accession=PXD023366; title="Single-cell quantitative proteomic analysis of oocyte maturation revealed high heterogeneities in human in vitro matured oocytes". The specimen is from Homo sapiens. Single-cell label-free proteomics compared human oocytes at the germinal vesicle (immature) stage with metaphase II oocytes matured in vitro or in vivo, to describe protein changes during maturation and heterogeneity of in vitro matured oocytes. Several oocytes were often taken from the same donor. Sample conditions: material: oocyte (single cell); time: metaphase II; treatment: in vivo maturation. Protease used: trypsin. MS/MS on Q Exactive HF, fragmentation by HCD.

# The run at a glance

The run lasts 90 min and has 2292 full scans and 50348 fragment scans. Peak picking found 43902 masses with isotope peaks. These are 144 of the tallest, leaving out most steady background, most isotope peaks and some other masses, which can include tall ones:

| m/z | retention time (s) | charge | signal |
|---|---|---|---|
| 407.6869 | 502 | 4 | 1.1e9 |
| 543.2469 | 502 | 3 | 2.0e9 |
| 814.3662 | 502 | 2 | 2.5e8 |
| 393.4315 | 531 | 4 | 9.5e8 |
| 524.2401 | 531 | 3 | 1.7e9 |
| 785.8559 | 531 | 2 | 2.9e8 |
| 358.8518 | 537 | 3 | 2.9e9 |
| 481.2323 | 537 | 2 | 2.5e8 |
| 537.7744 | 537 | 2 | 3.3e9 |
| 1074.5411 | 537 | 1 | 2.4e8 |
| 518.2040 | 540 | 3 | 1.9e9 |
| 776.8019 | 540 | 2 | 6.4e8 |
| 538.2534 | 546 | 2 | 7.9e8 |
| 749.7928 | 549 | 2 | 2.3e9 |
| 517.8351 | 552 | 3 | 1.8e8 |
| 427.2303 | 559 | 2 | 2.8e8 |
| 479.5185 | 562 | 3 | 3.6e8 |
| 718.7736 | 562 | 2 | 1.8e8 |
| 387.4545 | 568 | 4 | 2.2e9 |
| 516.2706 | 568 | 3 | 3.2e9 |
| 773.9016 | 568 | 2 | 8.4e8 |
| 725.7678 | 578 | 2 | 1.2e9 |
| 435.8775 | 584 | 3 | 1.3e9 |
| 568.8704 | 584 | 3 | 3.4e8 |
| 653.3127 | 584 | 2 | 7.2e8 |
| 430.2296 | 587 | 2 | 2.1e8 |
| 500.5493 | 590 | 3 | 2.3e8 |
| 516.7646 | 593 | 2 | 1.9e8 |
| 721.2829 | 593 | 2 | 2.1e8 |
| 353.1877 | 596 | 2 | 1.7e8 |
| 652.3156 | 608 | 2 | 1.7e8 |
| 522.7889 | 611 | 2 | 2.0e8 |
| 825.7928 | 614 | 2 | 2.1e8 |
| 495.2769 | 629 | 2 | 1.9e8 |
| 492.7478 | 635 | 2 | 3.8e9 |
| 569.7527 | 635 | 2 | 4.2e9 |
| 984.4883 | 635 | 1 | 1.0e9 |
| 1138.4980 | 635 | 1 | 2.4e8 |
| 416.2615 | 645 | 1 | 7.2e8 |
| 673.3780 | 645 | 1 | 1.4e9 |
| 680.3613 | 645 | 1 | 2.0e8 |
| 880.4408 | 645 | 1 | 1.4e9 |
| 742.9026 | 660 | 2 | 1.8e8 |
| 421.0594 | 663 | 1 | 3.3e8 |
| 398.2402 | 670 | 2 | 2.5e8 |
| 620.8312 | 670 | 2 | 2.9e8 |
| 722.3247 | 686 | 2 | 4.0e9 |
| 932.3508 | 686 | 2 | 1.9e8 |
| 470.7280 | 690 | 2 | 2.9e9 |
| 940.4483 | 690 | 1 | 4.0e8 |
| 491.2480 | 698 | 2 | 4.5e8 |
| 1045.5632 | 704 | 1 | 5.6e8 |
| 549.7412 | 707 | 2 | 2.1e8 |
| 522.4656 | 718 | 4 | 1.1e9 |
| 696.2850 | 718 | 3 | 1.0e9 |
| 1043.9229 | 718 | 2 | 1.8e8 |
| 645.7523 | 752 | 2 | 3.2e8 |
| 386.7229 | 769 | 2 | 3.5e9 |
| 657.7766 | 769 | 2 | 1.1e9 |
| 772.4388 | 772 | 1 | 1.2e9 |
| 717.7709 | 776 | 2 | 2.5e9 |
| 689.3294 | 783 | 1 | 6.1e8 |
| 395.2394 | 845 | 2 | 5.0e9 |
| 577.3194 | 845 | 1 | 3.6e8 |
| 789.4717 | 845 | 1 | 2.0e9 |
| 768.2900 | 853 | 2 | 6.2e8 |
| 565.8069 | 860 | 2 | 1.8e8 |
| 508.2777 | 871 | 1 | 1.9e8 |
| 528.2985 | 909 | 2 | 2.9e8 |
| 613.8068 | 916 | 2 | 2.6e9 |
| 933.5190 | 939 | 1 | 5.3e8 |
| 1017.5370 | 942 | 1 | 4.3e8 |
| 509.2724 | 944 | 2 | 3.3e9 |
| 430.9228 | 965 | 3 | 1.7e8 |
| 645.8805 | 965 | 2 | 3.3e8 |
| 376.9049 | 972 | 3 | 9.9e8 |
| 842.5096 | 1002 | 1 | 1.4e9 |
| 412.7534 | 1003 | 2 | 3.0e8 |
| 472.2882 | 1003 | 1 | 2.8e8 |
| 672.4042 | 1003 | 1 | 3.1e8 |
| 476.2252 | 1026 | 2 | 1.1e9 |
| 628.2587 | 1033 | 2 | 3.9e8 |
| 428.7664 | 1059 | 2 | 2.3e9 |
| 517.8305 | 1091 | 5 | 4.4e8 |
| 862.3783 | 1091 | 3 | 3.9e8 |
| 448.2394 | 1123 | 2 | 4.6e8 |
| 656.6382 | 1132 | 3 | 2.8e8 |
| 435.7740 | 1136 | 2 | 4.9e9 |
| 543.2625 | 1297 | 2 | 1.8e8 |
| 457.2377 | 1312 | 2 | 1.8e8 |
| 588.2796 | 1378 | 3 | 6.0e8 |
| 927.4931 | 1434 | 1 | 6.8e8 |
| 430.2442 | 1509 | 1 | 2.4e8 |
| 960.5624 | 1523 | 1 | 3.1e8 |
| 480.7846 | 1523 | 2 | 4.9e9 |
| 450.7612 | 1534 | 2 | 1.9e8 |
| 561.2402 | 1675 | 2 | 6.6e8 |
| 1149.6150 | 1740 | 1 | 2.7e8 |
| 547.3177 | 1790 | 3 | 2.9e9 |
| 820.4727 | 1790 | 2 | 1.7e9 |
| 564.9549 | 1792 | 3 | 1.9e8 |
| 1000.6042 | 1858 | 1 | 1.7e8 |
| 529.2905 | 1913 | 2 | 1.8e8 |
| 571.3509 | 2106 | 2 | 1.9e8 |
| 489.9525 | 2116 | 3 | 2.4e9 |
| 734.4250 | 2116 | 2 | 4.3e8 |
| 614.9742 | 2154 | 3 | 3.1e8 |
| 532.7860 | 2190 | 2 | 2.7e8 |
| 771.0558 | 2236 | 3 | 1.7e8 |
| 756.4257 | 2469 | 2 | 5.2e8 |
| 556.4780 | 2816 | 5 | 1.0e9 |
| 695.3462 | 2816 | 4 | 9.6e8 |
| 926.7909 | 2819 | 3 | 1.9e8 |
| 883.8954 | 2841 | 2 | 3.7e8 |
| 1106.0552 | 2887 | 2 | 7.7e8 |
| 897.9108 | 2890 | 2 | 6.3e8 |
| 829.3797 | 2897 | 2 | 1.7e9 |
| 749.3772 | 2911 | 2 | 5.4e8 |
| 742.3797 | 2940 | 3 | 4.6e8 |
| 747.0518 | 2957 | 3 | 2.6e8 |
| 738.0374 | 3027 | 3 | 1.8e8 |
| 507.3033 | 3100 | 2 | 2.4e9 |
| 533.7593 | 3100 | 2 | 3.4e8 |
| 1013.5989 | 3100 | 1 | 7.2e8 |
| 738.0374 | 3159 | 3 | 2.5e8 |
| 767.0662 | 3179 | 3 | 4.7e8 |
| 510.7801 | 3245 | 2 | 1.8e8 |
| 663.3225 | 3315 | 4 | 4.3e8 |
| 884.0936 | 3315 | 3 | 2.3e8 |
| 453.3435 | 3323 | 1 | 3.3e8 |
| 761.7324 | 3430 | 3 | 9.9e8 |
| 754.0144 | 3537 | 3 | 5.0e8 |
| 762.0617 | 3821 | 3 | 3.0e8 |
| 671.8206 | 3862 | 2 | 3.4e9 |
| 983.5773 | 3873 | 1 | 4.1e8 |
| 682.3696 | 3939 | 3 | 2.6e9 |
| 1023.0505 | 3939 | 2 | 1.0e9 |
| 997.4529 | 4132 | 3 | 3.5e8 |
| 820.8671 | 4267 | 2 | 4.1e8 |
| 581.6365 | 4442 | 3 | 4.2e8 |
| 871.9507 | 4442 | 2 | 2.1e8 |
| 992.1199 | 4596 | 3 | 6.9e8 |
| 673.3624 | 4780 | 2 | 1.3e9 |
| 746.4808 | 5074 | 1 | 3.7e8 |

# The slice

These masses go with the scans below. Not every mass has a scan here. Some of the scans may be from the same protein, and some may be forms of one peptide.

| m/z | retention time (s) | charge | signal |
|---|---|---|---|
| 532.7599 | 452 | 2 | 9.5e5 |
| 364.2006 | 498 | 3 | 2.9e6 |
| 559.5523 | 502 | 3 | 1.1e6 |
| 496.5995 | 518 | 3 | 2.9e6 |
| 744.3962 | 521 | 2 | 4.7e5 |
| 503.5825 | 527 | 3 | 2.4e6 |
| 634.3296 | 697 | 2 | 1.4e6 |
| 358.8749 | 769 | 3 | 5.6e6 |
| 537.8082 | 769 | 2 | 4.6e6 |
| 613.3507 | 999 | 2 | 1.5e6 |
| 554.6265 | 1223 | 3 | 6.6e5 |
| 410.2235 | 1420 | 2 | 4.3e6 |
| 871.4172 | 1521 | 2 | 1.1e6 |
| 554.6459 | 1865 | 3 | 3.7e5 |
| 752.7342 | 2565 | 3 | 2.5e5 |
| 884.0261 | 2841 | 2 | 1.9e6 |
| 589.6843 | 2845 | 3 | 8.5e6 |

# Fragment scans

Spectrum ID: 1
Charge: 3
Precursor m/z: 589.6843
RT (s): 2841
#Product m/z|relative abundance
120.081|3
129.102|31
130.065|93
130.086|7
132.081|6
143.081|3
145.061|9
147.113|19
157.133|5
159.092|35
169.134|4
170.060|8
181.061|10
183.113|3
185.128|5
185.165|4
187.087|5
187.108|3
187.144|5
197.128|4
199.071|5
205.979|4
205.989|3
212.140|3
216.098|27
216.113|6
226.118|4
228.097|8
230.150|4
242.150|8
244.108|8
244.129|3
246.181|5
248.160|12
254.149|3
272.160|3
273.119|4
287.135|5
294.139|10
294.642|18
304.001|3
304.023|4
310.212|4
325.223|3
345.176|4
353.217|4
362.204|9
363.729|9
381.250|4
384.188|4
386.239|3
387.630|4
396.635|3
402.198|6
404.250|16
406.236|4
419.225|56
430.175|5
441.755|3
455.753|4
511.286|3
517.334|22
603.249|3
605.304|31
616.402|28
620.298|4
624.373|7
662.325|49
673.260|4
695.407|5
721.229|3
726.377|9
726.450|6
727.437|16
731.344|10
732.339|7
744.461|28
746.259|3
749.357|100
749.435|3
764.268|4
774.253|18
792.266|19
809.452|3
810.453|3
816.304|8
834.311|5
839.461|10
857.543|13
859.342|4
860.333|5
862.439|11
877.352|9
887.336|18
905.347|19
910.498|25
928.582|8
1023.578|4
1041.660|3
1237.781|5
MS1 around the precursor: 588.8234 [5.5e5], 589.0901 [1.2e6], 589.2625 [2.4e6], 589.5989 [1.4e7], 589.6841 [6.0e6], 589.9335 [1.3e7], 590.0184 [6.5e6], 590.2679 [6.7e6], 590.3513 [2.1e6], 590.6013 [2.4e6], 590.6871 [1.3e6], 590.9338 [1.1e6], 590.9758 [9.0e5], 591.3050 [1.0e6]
Possible sequences: {"SQADKPVLAIQVLGTVK": "firm"}
From: Y-box-binding protein 2 (YBX2, Q9Y2T7)
Fragment matches:
129.10,y1-18
130.09,y1-17
147.11,y1
199.07,b2-17
216.10,b2
246.18,y2
254.15,internal-LGT-18
272.16,internal-LGT
287.14,b3
310.21,internal-PVL
325.22,internal-KPV
363.73,y7-18(2+)
381.25,internal-PVLA
386.24,y4-18
404.25,y4
455.75,b9(2+)
517.33,y5
616.40,y6
726.38,b7
726.45,y7-18
727.44,y7-17
744.46,y7
839.46,b8
857.54,y8
910.50,b9
928.58,y9
1023.58,b10
1041.66,y10
1237.78,y12

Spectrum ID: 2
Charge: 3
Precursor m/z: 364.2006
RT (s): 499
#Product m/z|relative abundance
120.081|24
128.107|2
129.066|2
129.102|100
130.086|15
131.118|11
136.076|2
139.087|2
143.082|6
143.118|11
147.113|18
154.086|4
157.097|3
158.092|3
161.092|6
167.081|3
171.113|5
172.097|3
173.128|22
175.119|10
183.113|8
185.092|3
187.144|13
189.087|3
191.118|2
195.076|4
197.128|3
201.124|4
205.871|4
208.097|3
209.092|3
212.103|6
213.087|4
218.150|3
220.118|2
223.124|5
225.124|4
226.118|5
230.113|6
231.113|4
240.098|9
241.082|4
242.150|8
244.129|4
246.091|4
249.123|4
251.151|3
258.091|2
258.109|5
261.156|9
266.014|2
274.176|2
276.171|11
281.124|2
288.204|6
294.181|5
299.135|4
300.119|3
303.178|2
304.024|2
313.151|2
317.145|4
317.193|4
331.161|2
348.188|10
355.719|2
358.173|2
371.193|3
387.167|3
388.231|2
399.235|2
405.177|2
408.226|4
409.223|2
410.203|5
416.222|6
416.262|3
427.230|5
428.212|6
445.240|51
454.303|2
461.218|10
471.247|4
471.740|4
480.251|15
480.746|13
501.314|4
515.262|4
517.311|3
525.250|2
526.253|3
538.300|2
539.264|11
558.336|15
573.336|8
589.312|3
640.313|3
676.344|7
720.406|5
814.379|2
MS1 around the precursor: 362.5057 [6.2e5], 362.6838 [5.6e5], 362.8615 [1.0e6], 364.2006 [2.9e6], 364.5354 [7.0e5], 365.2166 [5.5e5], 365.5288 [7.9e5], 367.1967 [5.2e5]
Possible sequences: {"IQEFKPSNK": "firm"}
From: Ubiquitin-like modifier-activating enzyme 6 (UBA6, A0AVT1)
Fragment matches:
120.08,imm. F
129.10,y1-18
130.09,y1-17
147.11,y1
223.12,y4(2+)
225.12,b2-17
242.15,b2
244.13,y2-17
261.16,y2
281.12,internal-PSN-18
299.14,internal-PSN
331.16,y3-17
348.19,y3
371.19,b3
387.17,internal-QEF-18
405.18,internal-QEF
416.22,y7-18(2+)
427.23,y4-18
428.21,y4-17
445.24,y4
480.25,y8-18(2+)
480.75,y8-17(2+)
573.34,y5
720.41,y6

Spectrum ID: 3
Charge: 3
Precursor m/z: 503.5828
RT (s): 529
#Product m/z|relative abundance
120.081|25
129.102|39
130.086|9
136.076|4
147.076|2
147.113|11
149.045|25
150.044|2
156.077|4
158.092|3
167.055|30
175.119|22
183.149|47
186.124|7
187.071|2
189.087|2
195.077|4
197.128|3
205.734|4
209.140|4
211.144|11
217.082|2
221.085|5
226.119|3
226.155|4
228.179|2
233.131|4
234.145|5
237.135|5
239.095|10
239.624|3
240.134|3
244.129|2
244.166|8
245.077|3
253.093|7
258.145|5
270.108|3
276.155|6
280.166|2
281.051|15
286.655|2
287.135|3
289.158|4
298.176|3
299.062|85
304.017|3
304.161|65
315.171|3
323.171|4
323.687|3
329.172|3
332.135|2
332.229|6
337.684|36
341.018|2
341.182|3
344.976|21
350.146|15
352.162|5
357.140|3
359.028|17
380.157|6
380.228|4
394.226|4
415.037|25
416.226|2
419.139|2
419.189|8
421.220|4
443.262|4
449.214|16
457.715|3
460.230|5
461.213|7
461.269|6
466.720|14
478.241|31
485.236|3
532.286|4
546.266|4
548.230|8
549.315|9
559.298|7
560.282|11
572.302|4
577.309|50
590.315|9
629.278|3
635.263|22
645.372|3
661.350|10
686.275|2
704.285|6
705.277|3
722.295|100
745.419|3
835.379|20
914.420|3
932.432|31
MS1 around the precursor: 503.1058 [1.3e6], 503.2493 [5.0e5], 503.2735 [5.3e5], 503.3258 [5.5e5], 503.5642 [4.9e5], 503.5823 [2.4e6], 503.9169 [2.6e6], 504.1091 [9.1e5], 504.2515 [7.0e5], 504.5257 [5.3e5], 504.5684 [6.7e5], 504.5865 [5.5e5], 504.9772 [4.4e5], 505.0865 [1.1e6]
Possible sequences: {"KPDHVPISSEDER": "firm"}
From: Ubiquitin-like modifier-activating enzyme 6 (UBA6, A0AVT1)
Fragment matches:
158.09,y1-17
175.12,y1
183.15,internal-PI-28
189.09,internal-SE-28
197.13,internal-VP
209.14,internal-HV-28
211.14,internal-PI
217.08,internal-SE
226.16,b2
237.14,internal-HV
239.62,b4(2+)
245.08,internal-ED
253.09,internal-DH
280.17,internal-PIS-18
287.14,y2-17
289.16,b5(2+)
298.18,internal-PIS
304.16,y2
323.17,b3-18
329.17,b6-17(2+)
337.68,b6(2+)
341.18,b3
350.15,internal-PDH
352.16,internal-DHV
394.23,b7(2+)
419.14,internal-SSED
419.19,y3
449.21,internal-PDHV
457.72,y8-18(2+)
460.23,b4-18
461.21,b4-17
466.72,y8(2+)
478.24,b4
546.27,internal-PDHVP
548.23,y4
549.32,a5
559.30,b5-18
560.28,b5-17
577.31,b5
629.28,internal-PISSED
635.26,y5
704.29,y6-18
722.30,y6
835.38,y7
914.42,y8-18
932.43,y8

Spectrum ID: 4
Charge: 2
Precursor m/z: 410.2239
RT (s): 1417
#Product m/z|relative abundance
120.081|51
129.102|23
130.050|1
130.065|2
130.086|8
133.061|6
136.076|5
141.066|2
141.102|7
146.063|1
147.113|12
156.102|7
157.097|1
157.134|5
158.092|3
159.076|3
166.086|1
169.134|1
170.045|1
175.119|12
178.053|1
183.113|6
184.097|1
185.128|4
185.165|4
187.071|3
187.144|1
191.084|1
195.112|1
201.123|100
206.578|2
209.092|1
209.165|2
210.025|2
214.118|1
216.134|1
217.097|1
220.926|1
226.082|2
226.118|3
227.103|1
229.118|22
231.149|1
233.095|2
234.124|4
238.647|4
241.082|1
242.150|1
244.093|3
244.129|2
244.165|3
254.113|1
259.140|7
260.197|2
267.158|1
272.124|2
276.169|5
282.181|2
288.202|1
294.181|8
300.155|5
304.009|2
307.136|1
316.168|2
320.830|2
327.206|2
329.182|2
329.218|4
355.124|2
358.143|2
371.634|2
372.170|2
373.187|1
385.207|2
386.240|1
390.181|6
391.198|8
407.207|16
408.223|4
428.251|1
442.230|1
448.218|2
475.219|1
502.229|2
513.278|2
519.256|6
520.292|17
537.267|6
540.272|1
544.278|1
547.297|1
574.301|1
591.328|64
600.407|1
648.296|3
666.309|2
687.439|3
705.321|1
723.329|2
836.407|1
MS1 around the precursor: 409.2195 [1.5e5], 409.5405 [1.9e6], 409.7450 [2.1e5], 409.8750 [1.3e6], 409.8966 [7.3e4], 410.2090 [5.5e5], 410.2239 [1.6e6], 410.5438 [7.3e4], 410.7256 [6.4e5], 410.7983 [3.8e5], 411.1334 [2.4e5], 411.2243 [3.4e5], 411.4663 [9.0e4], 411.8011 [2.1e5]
Possible sequences: {"DIAIMTR": "firm"}
From: ATPase family AAA domain-containing protein 3C (ATAD3C, Q5T2N8)
Fragment matches:
157.13,internal-IA-28
158.09,y1-17
175.12,y1
185.13,internal-IA
201.12,a2
229.12,b2
233.10,internal-MT
259.14,y2-17
276.17,y2
300.16,b3
316.17,internal-AIM
390.18,y3-17
407.21,y3
520.29,y4
544.28,b5
574.30,y5-17
591.33,y5
Further peaks fit a co-eluting peptide: FKDLGEENFK (3+), giving y1 147.11, y2 294.18, b3 391.20, y3 408.22, y4 537.27, y5 666.31, y6 723.33

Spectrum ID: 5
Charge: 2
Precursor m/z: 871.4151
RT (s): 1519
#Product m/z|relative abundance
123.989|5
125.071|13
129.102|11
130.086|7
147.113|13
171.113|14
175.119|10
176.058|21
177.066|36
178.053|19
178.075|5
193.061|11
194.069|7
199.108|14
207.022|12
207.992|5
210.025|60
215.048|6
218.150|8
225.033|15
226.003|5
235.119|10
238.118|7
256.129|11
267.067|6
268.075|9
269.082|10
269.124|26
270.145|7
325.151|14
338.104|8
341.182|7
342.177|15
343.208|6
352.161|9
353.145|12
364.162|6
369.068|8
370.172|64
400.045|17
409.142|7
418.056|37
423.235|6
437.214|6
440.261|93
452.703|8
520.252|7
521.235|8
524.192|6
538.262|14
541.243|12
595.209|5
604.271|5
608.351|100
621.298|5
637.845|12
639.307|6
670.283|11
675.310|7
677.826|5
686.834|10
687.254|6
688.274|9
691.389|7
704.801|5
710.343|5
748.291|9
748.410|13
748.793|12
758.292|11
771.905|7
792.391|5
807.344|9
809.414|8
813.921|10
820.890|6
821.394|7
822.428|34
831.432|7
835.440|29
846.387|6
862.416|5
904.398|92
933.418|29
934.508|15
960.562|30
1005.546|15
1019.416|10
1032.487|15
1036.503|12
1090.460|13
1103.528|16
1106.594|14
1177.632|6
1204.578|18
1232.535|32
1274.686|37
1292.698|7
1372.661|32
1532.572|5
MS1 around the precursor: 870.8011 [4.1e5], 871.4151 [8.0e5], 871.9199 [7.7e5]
Possible sequences: {"TPGNPATAVSGT(ph)PAPPAR": "firm"}
From: Y-box-binding protein 2 (YBX2, Q9Y2T7)
Fragment matches:
171.11,a2
175.12,y1
199.11,b2
238.12,b3-18
256.13,b3
269.12,internal-PGN
270.15,internal-PAT
341.18,internal-PATA
342.18,a4
343.21,y3
352.16,b4-18
353.15,b4-17
370.17,b4
423.24,y4-17
437.21,internal-PGNPA
440.26,y4
520.25,b6-18
521.24,b6-17
538.26,b6
608.35,y6
621.30,b7-18
637.85,y14-98(2+)
639.31,b7
677.83,y14-18(2+)
686.83,y14(2+)
691.39,y7-98
710.34,b8
748.41,y8-98
771.91,y17-98(2+)
792.39,b9-17
809.41,b9
820.89,y17(2+)
821.39,y17(2+)+i
822.43,parent-98(2+)
835.44,y9-98
846.39,y8
862.42,parent-18(2+)
933.42,y9
934.51,y10-98
1005.55,y11-98
1032.49,y10
1036.50,b12-98
1103.53,y11
1106.59,y12-98
1177.63,y13-98
1204.58,y12
1274.69,y14-98
1372.66,y14

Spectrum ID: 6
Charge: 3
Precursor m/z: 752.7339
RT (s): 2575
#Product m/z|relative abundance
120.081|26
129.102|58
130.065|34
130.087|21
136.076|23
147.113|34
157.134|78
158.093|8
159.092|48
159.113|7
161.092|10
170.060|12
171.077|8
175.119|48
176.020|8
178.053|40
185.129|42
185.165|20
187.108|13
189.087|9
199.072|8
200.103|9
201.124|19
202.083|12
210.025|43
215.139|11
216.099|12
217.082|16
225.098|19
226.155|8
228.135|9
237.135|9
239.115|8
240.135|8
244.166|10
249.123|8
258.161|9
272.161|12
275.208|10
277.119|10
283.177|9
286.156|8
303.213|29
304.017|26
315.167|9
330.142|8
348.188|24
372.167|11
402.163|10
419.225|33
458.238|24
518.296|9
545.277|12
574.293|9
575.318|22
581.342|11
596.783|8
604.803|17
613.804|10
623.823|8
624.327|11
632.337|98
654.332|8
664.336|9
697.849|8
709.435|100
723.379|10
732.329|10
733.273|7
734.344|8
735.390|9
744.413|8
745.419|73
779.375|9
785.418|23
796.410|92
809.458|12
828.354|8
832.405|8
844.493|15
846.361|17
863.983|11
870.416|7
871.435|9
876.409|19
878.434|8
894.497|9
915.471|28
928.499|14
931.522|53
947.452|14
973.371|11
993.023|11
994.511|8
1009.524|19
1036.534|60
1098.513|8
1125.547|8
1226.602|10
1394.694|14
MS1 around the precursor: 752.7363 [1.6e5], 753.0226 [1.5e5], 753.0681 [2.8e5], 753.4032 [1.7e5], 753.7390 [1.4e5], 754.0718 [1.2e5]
Possible sequences: {"ALSEEVRPQDTVSVIGGVAGGSK": "firm"}
From: Puromycin-sensitive aminopeptidase (NPEPPS, P55786)
Fragment matches:
129.10,y1-18
130.09,y1-17
147.11,y1
157.13,a2
185.13,b2
202.08,internal-GGS
228.14,internal-IGG
244.17,a3
272.16,b3
348.19,y4
419.23,y5
518.30,y6
575.32,y7
604.80,b11-18(2+)
613.80,b11(2+)
632.34,y8
654.33,b12-18(2+)
697.85,b13-18(2+)
745.42,y9
785.42,b7
844.49,y10
863.98,y18(2+)
928.50,y19(2+)
931.52,y11
993.02,y20(2+)
1036.53,y21(2+)
1125.55,b10
1226.60,b11
1394.69,b13-18

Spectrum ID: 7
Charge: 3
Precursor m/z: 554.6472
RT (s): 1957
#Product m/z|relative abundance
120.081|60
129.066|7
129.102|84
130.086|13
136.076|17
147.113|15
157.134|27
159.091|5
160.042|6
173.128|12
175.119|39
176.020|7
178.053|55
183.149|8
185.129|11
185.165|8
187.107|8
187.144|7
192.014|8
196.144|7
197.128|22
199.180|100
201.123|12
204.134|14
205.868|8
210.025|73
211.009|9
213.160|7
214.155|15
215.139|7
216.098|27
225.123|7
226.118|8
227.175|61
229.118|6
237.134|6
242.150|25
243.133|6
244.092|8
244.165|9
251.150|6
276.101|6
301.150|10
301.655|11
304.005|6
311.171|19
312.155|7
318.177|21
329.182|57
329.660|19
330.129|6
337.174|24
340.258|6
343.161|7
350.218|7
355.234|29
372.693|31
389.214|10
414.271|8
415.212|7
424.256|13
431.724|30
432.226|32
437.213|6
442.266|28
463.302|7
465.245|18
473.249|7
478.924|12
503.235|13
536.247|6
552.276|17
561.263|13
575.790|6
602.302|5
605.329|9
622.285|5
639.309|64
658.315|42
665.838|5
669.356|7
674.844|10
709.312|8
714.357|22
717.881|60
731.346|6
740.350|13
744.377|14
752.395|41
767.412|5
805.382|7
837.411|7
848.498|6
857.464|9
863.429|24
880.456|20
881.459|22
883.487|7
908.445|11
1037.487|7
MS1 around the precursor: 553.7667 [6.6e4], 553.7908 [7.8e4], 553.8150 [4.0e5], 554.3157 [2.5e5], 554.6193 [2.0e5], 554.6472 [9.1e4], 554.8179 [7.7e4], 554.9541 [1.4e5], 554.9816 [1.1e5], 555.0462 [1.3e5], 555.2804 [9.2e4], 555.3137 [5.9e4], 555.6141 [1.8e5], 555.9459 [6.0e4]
Possible sequences: {"IVHILSNAVGEIHMK picked at isotope +1": "tentative"}
From: Amyloid-beta A4 precursor protein-binding family A member 1 (APBA1, Q02410), if the peptide is right
Fragment matches:
129.10,y1-18
130.09,y1-17
147.11,y1
185.17,a2
213.16,b2
350.22,b3
415.21,y3
463.30,b4
714.36,y6
848.50,b8

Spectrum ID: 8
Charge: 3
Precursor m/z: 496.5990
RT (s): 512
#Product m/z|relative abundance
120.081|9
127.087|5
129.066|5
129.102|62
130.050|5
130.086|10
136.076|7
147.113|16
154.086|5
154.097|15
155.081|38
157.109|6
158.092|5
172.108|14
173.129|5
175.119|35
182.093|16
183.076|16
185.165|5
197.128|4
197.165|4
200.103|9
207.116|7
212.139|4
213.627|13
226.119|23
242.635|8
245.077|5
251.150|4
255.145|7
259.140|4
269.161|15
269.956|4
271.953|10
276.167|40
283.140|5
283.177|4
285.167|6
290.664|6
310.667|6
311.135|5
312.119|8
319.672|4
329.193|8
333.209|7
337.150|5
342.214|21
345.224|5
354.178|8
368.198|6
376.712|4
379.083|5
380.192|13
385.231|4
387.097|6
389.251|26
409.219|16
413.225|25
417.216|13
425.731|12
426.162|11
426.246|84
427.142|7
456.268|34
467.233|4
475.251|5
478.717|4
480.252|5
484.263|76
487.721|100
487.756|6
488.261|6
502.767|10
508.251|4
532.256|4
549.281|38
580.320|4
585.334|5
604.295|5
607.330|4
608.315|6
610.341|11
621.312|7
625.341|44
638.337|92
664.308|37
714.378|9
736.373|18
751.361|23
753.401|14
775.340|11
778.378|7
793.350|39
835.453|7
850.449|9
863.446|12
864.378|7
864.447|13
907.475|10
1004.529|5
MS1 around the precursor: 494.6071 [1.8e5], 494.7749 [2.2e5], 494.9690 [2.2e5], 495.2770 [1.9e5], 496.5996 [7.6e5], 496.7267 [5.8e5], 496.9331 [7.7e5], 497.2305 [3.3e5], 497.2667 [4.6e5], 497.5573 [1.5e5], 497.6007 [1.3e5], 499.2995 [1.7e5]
Possible sequences: {"RQQAPGPQQAPGPR": "firm"}
From: Y-box-binding protein 2 (YBX2, Q9Y2T7)
Fragment matches:
157.11,y1-18
158.09,y1-17
175.12,y1
207.12,b3(2+)
213.63,y4(2+)
226.12,internal-APG
242.64,b4(2+)
255.15,y2-17
283.14,internal-GPQ
285.17,b2
310.67,b6-18(2+)
319.67,b6(2+)
329.19,y3
354.18,internal-PQQ
368.20,b7(2+)
380.19,internal-PGPQ
385.23,a3
409.22,y4-17
413.23,b3
417.22,y8-17(2+)
425.73,y8(2+)
426.25,y4
456.27,a4
467.23,b4-17
480.25,y5-17
484.26,b4
502.77,y10(2+)
508.25,internal-PGPQQ
608.32,y6-17
610.34,a6
621.31,b6-17
625.34,y6
638.34,b6
736.37,y7-17
753.40,y7
835.45,a8
850.45,y8
863.45,b8
907.48,y9
1004.53,y10
Further peaks fit a co-eluting peptide: QAEDC(cam)ITR (2+), giving b2 200.10, y2 276.17, y3 389.25, y4 549.28, y5 664.31, y6 793.35

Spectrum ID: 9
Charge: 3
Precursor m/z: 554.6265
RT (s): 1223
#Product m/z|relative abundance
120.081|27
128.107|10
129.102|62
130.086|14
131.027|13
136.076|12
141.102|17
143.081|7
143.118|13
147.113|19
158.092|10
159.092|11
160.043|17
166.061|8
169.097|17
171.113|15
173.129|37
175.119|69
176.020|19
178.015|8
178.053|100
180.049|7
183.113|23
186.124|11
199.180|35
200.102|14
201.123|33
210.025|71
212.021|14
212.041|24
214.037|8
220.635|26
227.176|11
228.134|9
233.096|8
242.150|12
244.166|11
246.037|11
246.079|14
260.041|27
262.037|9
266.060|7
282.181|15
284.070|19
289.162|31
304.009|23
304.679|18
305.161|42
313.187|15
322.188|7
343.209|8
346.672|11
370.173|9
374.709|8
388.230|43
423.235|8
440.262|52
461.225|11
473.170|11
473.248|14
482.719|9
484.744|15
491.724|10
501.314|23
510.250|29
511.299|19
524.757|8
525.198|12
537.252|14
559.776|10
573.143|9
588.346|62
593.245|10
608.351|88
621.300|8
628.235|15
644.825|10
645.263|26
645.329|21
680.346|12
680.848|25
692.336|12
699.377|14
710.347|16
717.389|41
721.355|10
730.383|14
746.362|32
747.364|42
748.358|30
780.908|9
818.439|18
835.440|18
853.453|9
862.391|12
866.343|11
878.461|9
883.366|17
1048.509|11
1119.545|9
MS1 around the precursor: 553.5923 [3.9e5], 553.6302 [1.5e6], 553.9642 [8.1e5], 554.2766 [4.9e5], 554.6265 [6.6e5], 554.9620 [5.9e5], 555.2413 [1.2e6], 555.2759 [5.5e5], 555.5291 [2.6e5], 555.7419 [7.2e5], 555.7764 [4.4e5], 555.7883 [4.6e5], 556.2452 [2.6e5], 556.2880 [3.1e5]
Against scan 5, the neutral mass is about 79.96 Da lighter. Recurring here: that scan's b4, b8, y1, y3, y4 and y6. Moved by the same mass, divided by the ion's charge: scan 5's y9 to 853.45, y17(2+) to 780.91.
Possible sequences: {"TPGNPATAVSGTPAPPAR": "firm"}
From: Y-box-binding protein 2 (YBX2, Q9Y2T7)
Fragment matches:
158.09,y1-17
171.11,a2
175.12,y1
220.64,y4(2+)
228.13,a3
304.68,y6(2+)
343.21,y3
370.17,b4
374.71,y8-18(2+)
423.24,y4-17
440.26,y4
511.30,y5
608.35,y6
621.30,b7-18
692.34,b8-18
710.35,b8
780.91,y17(2+)
835.44,y9-18
853.45,y9

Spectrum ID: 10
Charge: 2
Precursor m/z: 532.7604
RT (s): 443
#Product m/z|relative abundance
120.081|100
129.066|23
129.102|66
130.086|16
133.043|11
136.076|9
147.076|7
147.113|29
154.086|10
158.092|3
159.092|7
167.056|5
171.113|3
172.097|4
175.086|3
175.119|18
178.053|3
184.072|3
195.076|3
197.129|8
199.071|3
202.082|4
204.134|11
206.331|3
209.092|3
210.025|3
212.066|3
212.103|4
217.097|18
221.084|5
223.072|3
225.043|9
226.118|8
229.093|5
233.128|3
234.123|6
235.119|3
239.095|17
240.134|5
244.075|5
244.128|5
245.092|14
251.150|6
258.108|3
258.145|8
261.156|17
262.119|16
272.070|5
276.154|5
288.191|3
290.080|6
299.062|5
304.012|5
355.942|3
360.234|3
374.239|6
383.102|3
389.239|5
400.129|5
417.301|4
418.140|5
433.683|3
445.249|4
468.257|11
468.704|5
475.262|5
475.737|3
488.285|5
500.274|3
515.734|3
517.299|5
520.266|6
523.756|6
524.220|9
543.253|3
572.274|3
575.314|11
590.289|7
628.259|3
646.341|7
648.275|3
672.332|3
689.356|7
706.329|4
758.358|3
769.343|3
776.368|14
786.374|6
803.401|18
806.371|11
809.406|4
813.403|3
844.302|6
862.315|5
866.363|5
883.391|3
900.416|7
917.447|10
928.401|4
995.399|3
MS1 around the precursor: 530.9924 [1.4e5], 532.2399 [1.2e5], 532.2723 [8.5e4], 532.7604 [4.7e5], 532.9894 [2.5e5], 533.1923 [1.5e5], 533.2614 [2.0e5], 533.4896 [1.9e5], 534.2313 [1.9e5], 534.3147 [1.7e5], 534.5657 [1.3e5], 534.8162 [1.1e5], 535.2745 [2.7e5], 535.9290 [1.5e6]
Possible sequences: {"FNNNSNLNK": "firm"}
From: Zinc finger protein 840 (ZNF840P, A6NDX5)
Fragment matches:
120.08,imm. F
129.10,y1-18
130.09,y1-17
147.11,y1
234.12,a2
244.13,y2-17
245.09,b2-17
261.16,y2
262.12,b2
374.24,y3
488.29,y4
523.76,parent-18(2+)
575.31,y5
672.33,y6-17
689.36,y6
786.37,y7-17
803.40,y7
900.42,y8-17
917.45,y8

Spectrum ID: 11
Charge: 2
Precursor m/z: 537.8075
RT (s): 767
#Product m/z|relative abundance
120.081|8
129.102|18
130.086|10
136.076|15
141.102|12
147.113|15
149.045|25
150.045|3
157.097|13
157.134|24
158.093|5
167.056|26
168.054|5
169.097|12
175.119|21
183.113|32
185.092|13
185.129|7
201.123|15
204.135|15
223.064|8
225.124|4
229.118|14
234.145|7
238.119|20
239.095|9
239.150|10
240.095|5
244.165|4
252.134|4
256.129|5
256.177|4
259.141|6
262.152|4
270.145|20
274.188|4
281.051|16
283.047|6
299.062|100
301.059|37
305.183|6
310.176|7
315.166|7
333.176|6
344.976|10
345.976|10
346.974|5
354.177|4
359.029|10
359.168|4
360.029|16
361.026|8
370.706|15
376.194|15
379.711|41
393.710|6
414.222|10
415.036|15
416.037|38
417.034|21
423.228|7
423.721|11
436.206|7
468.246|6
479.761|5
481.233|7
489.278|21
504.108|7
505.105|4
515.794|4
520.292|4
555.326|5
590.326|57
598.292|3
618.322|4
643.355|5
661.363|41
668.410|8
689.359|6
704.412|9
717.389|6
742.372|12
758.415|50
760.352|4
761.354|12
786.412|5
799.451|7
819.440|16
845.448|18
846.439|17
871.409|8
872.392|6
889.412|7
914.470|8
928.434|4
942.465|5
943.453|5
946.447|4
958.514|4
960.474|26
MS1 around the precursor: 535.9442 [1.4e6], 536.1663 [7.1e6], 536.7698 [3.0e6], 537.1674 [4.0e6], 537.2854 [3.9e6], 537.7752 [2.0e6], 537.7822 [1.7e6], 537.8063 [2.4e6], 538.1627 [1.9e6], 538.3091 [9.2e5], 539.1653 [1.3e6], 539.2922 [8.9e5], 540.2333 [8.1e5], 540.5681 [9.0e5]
Against scan 4, the neutral mass is about 255.17 Da heavier. Shared peaks include that scan's y1 and y4. Shifted by that mass: that scan's b3 to 555.33 (b5 here), b5 to 799.45 (b7 here).
Possible sequences: {"VRDIAIMTR": "good"}
From: ATPase family AAA domain-containing protein 3C (ATAD3C, Q5T2N8)
Fragment matches:
158.09,y1-17
175.12,y1
239.15,b2-17
252.13,y4-17(2+)
256.18,b2
259.14,y2-17
354.18,b3-17
479.76,y8-17(2+)
520.29,y4
555.33,b5
668.41,b6
704.41,y6
799.45,b7
819.44,y7
958.51,y8-17

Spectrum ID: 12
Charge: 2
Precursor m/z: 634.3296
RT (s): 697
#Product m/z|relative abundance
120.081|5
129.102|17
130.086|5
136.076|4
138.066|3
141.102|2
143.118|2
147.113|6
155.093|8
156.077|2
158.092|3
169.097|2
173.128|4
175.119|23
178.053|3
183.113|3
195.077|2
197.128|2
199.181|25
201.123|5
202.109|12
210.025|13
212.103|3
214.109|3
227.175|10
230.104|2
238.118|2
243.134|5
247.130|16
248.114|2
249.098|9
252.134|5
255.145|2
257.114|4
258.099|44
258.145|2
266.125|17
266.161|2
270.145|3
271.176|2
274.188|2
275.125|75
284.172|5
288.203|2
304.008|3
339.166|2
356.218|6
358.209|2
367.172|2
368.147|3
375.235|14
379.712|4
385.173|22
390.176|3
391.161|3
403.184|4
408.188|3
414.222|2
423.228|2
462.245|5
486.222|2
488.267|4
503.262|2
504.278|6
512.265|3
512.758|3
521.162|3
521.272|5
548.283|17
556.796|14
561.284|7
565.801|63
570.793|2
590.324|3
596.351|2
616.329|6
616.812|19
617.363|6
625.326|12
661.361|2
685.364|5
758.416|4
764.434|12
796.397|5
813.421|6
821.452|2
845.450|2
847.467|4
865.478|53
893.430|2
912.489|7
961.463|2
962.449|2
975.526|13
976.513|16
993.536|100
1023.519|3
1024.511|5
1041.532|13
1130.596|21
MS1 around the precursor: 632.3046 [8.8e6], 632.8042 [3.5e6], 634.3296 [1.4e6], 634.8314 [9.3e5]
Possible sequences: {"HHQTFLESIR": "firm"}
From: ATPase family AAA domain-containing protein 3C (ATAD3C, Q5T2N8)
Fragment matches:
120.08,imm. F
158.09,y1-17
173.13,internal-SI-28
175.12,y1
183.11,internal-SI-18
201.12,internal-SI
243.13,internal-LE
247.13,a2
257.11,b2-18
266.13,internal-HQ
271.18,y2-17
275.13,b2
288.20,y2
358.21,y3-17
367.17,internal-HQT
375.24,y3
385.17,b3-18
403.18,b3
486.22,b4-18
488.27,y8-18(2+)
504.28,y4
556.80,y9-18(2+)
565.80,y9(2+)
617.36,y5
625.33,parent-18(2+)
764.43,y6
847.47,y7-18
865.48,y7
893.43,b7
962.45,b8-18
975.53,y8-18
976.51,y8-17
993.54,y8
1130.60,y9

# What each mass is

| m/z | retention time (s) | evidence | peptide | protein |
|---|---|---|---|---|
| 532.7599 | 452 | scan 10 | FNNNSNLNK | ZNF840P |
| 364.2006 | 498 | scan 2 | IQEFKPSNK | UBA6 |
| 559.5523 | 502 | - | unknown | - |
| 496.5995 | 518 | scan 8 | RQQAPGPQQAPGPR | YBX2 |
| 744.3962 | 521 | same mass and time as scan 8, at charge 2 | RQQAPGPQQAPGPR | YBX2 |
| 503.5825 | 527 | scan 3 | KPDHVPISSEDER | UBA6 |
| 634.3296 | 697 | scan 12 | HHQTFLESIR | ATAD3C |
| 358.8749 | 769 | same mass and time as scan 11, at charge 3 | VRDIAIMTR | ATAD3C |
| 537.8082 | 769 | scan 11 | VRDIAIMTR | ATAD3C |
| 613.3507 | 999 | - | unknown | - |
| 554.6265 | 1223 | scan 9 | TPGNPATAVSGTPAPPAR | YBX2 |
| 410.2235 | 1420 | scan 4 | DIAIMTR | ATAD3C |
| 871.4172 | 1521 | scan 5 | TPGNPATAVSGT(ph)PAPPAR | YBX2 |
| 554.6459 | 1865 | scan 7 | IVHILSNAVGEIHMK picked at isotope +1 (uncertain) | APBA1, if the peptide is right |
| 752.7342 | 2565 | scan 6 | ALSEEVRPQDTVSVIGGVAGGSK | NPEPPS |
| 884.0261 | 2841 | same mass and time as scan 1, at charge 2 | SQADKPVLAIQVLGTVK | YBX2 |
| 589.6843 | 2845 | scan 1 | SQADKPVLAIQVLGTVK | YBX2 |

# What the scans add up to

- Scans 1, 5, 8 and 9: 3 peptides of Y-box-binding protein 2 (YBX2, Q9Y2T7). These scans cover residues 65-99 and 329-342 of its 364 residues.
- Scans 2 and 3: 2 peptides of Ubiquitin-like modifier-activating enzyme 6 (UBA6, A0AVT1). These scans cover residues 792-800 and 810-822 of its 1052 residues.
- Scans 4, 11 and 12: 3 peptides of ATPase family AAA domain-containing protein 3C (ATAD3C, Q5T2N8). These scans cover residues 42-51 and 153-161 of its 411 residues.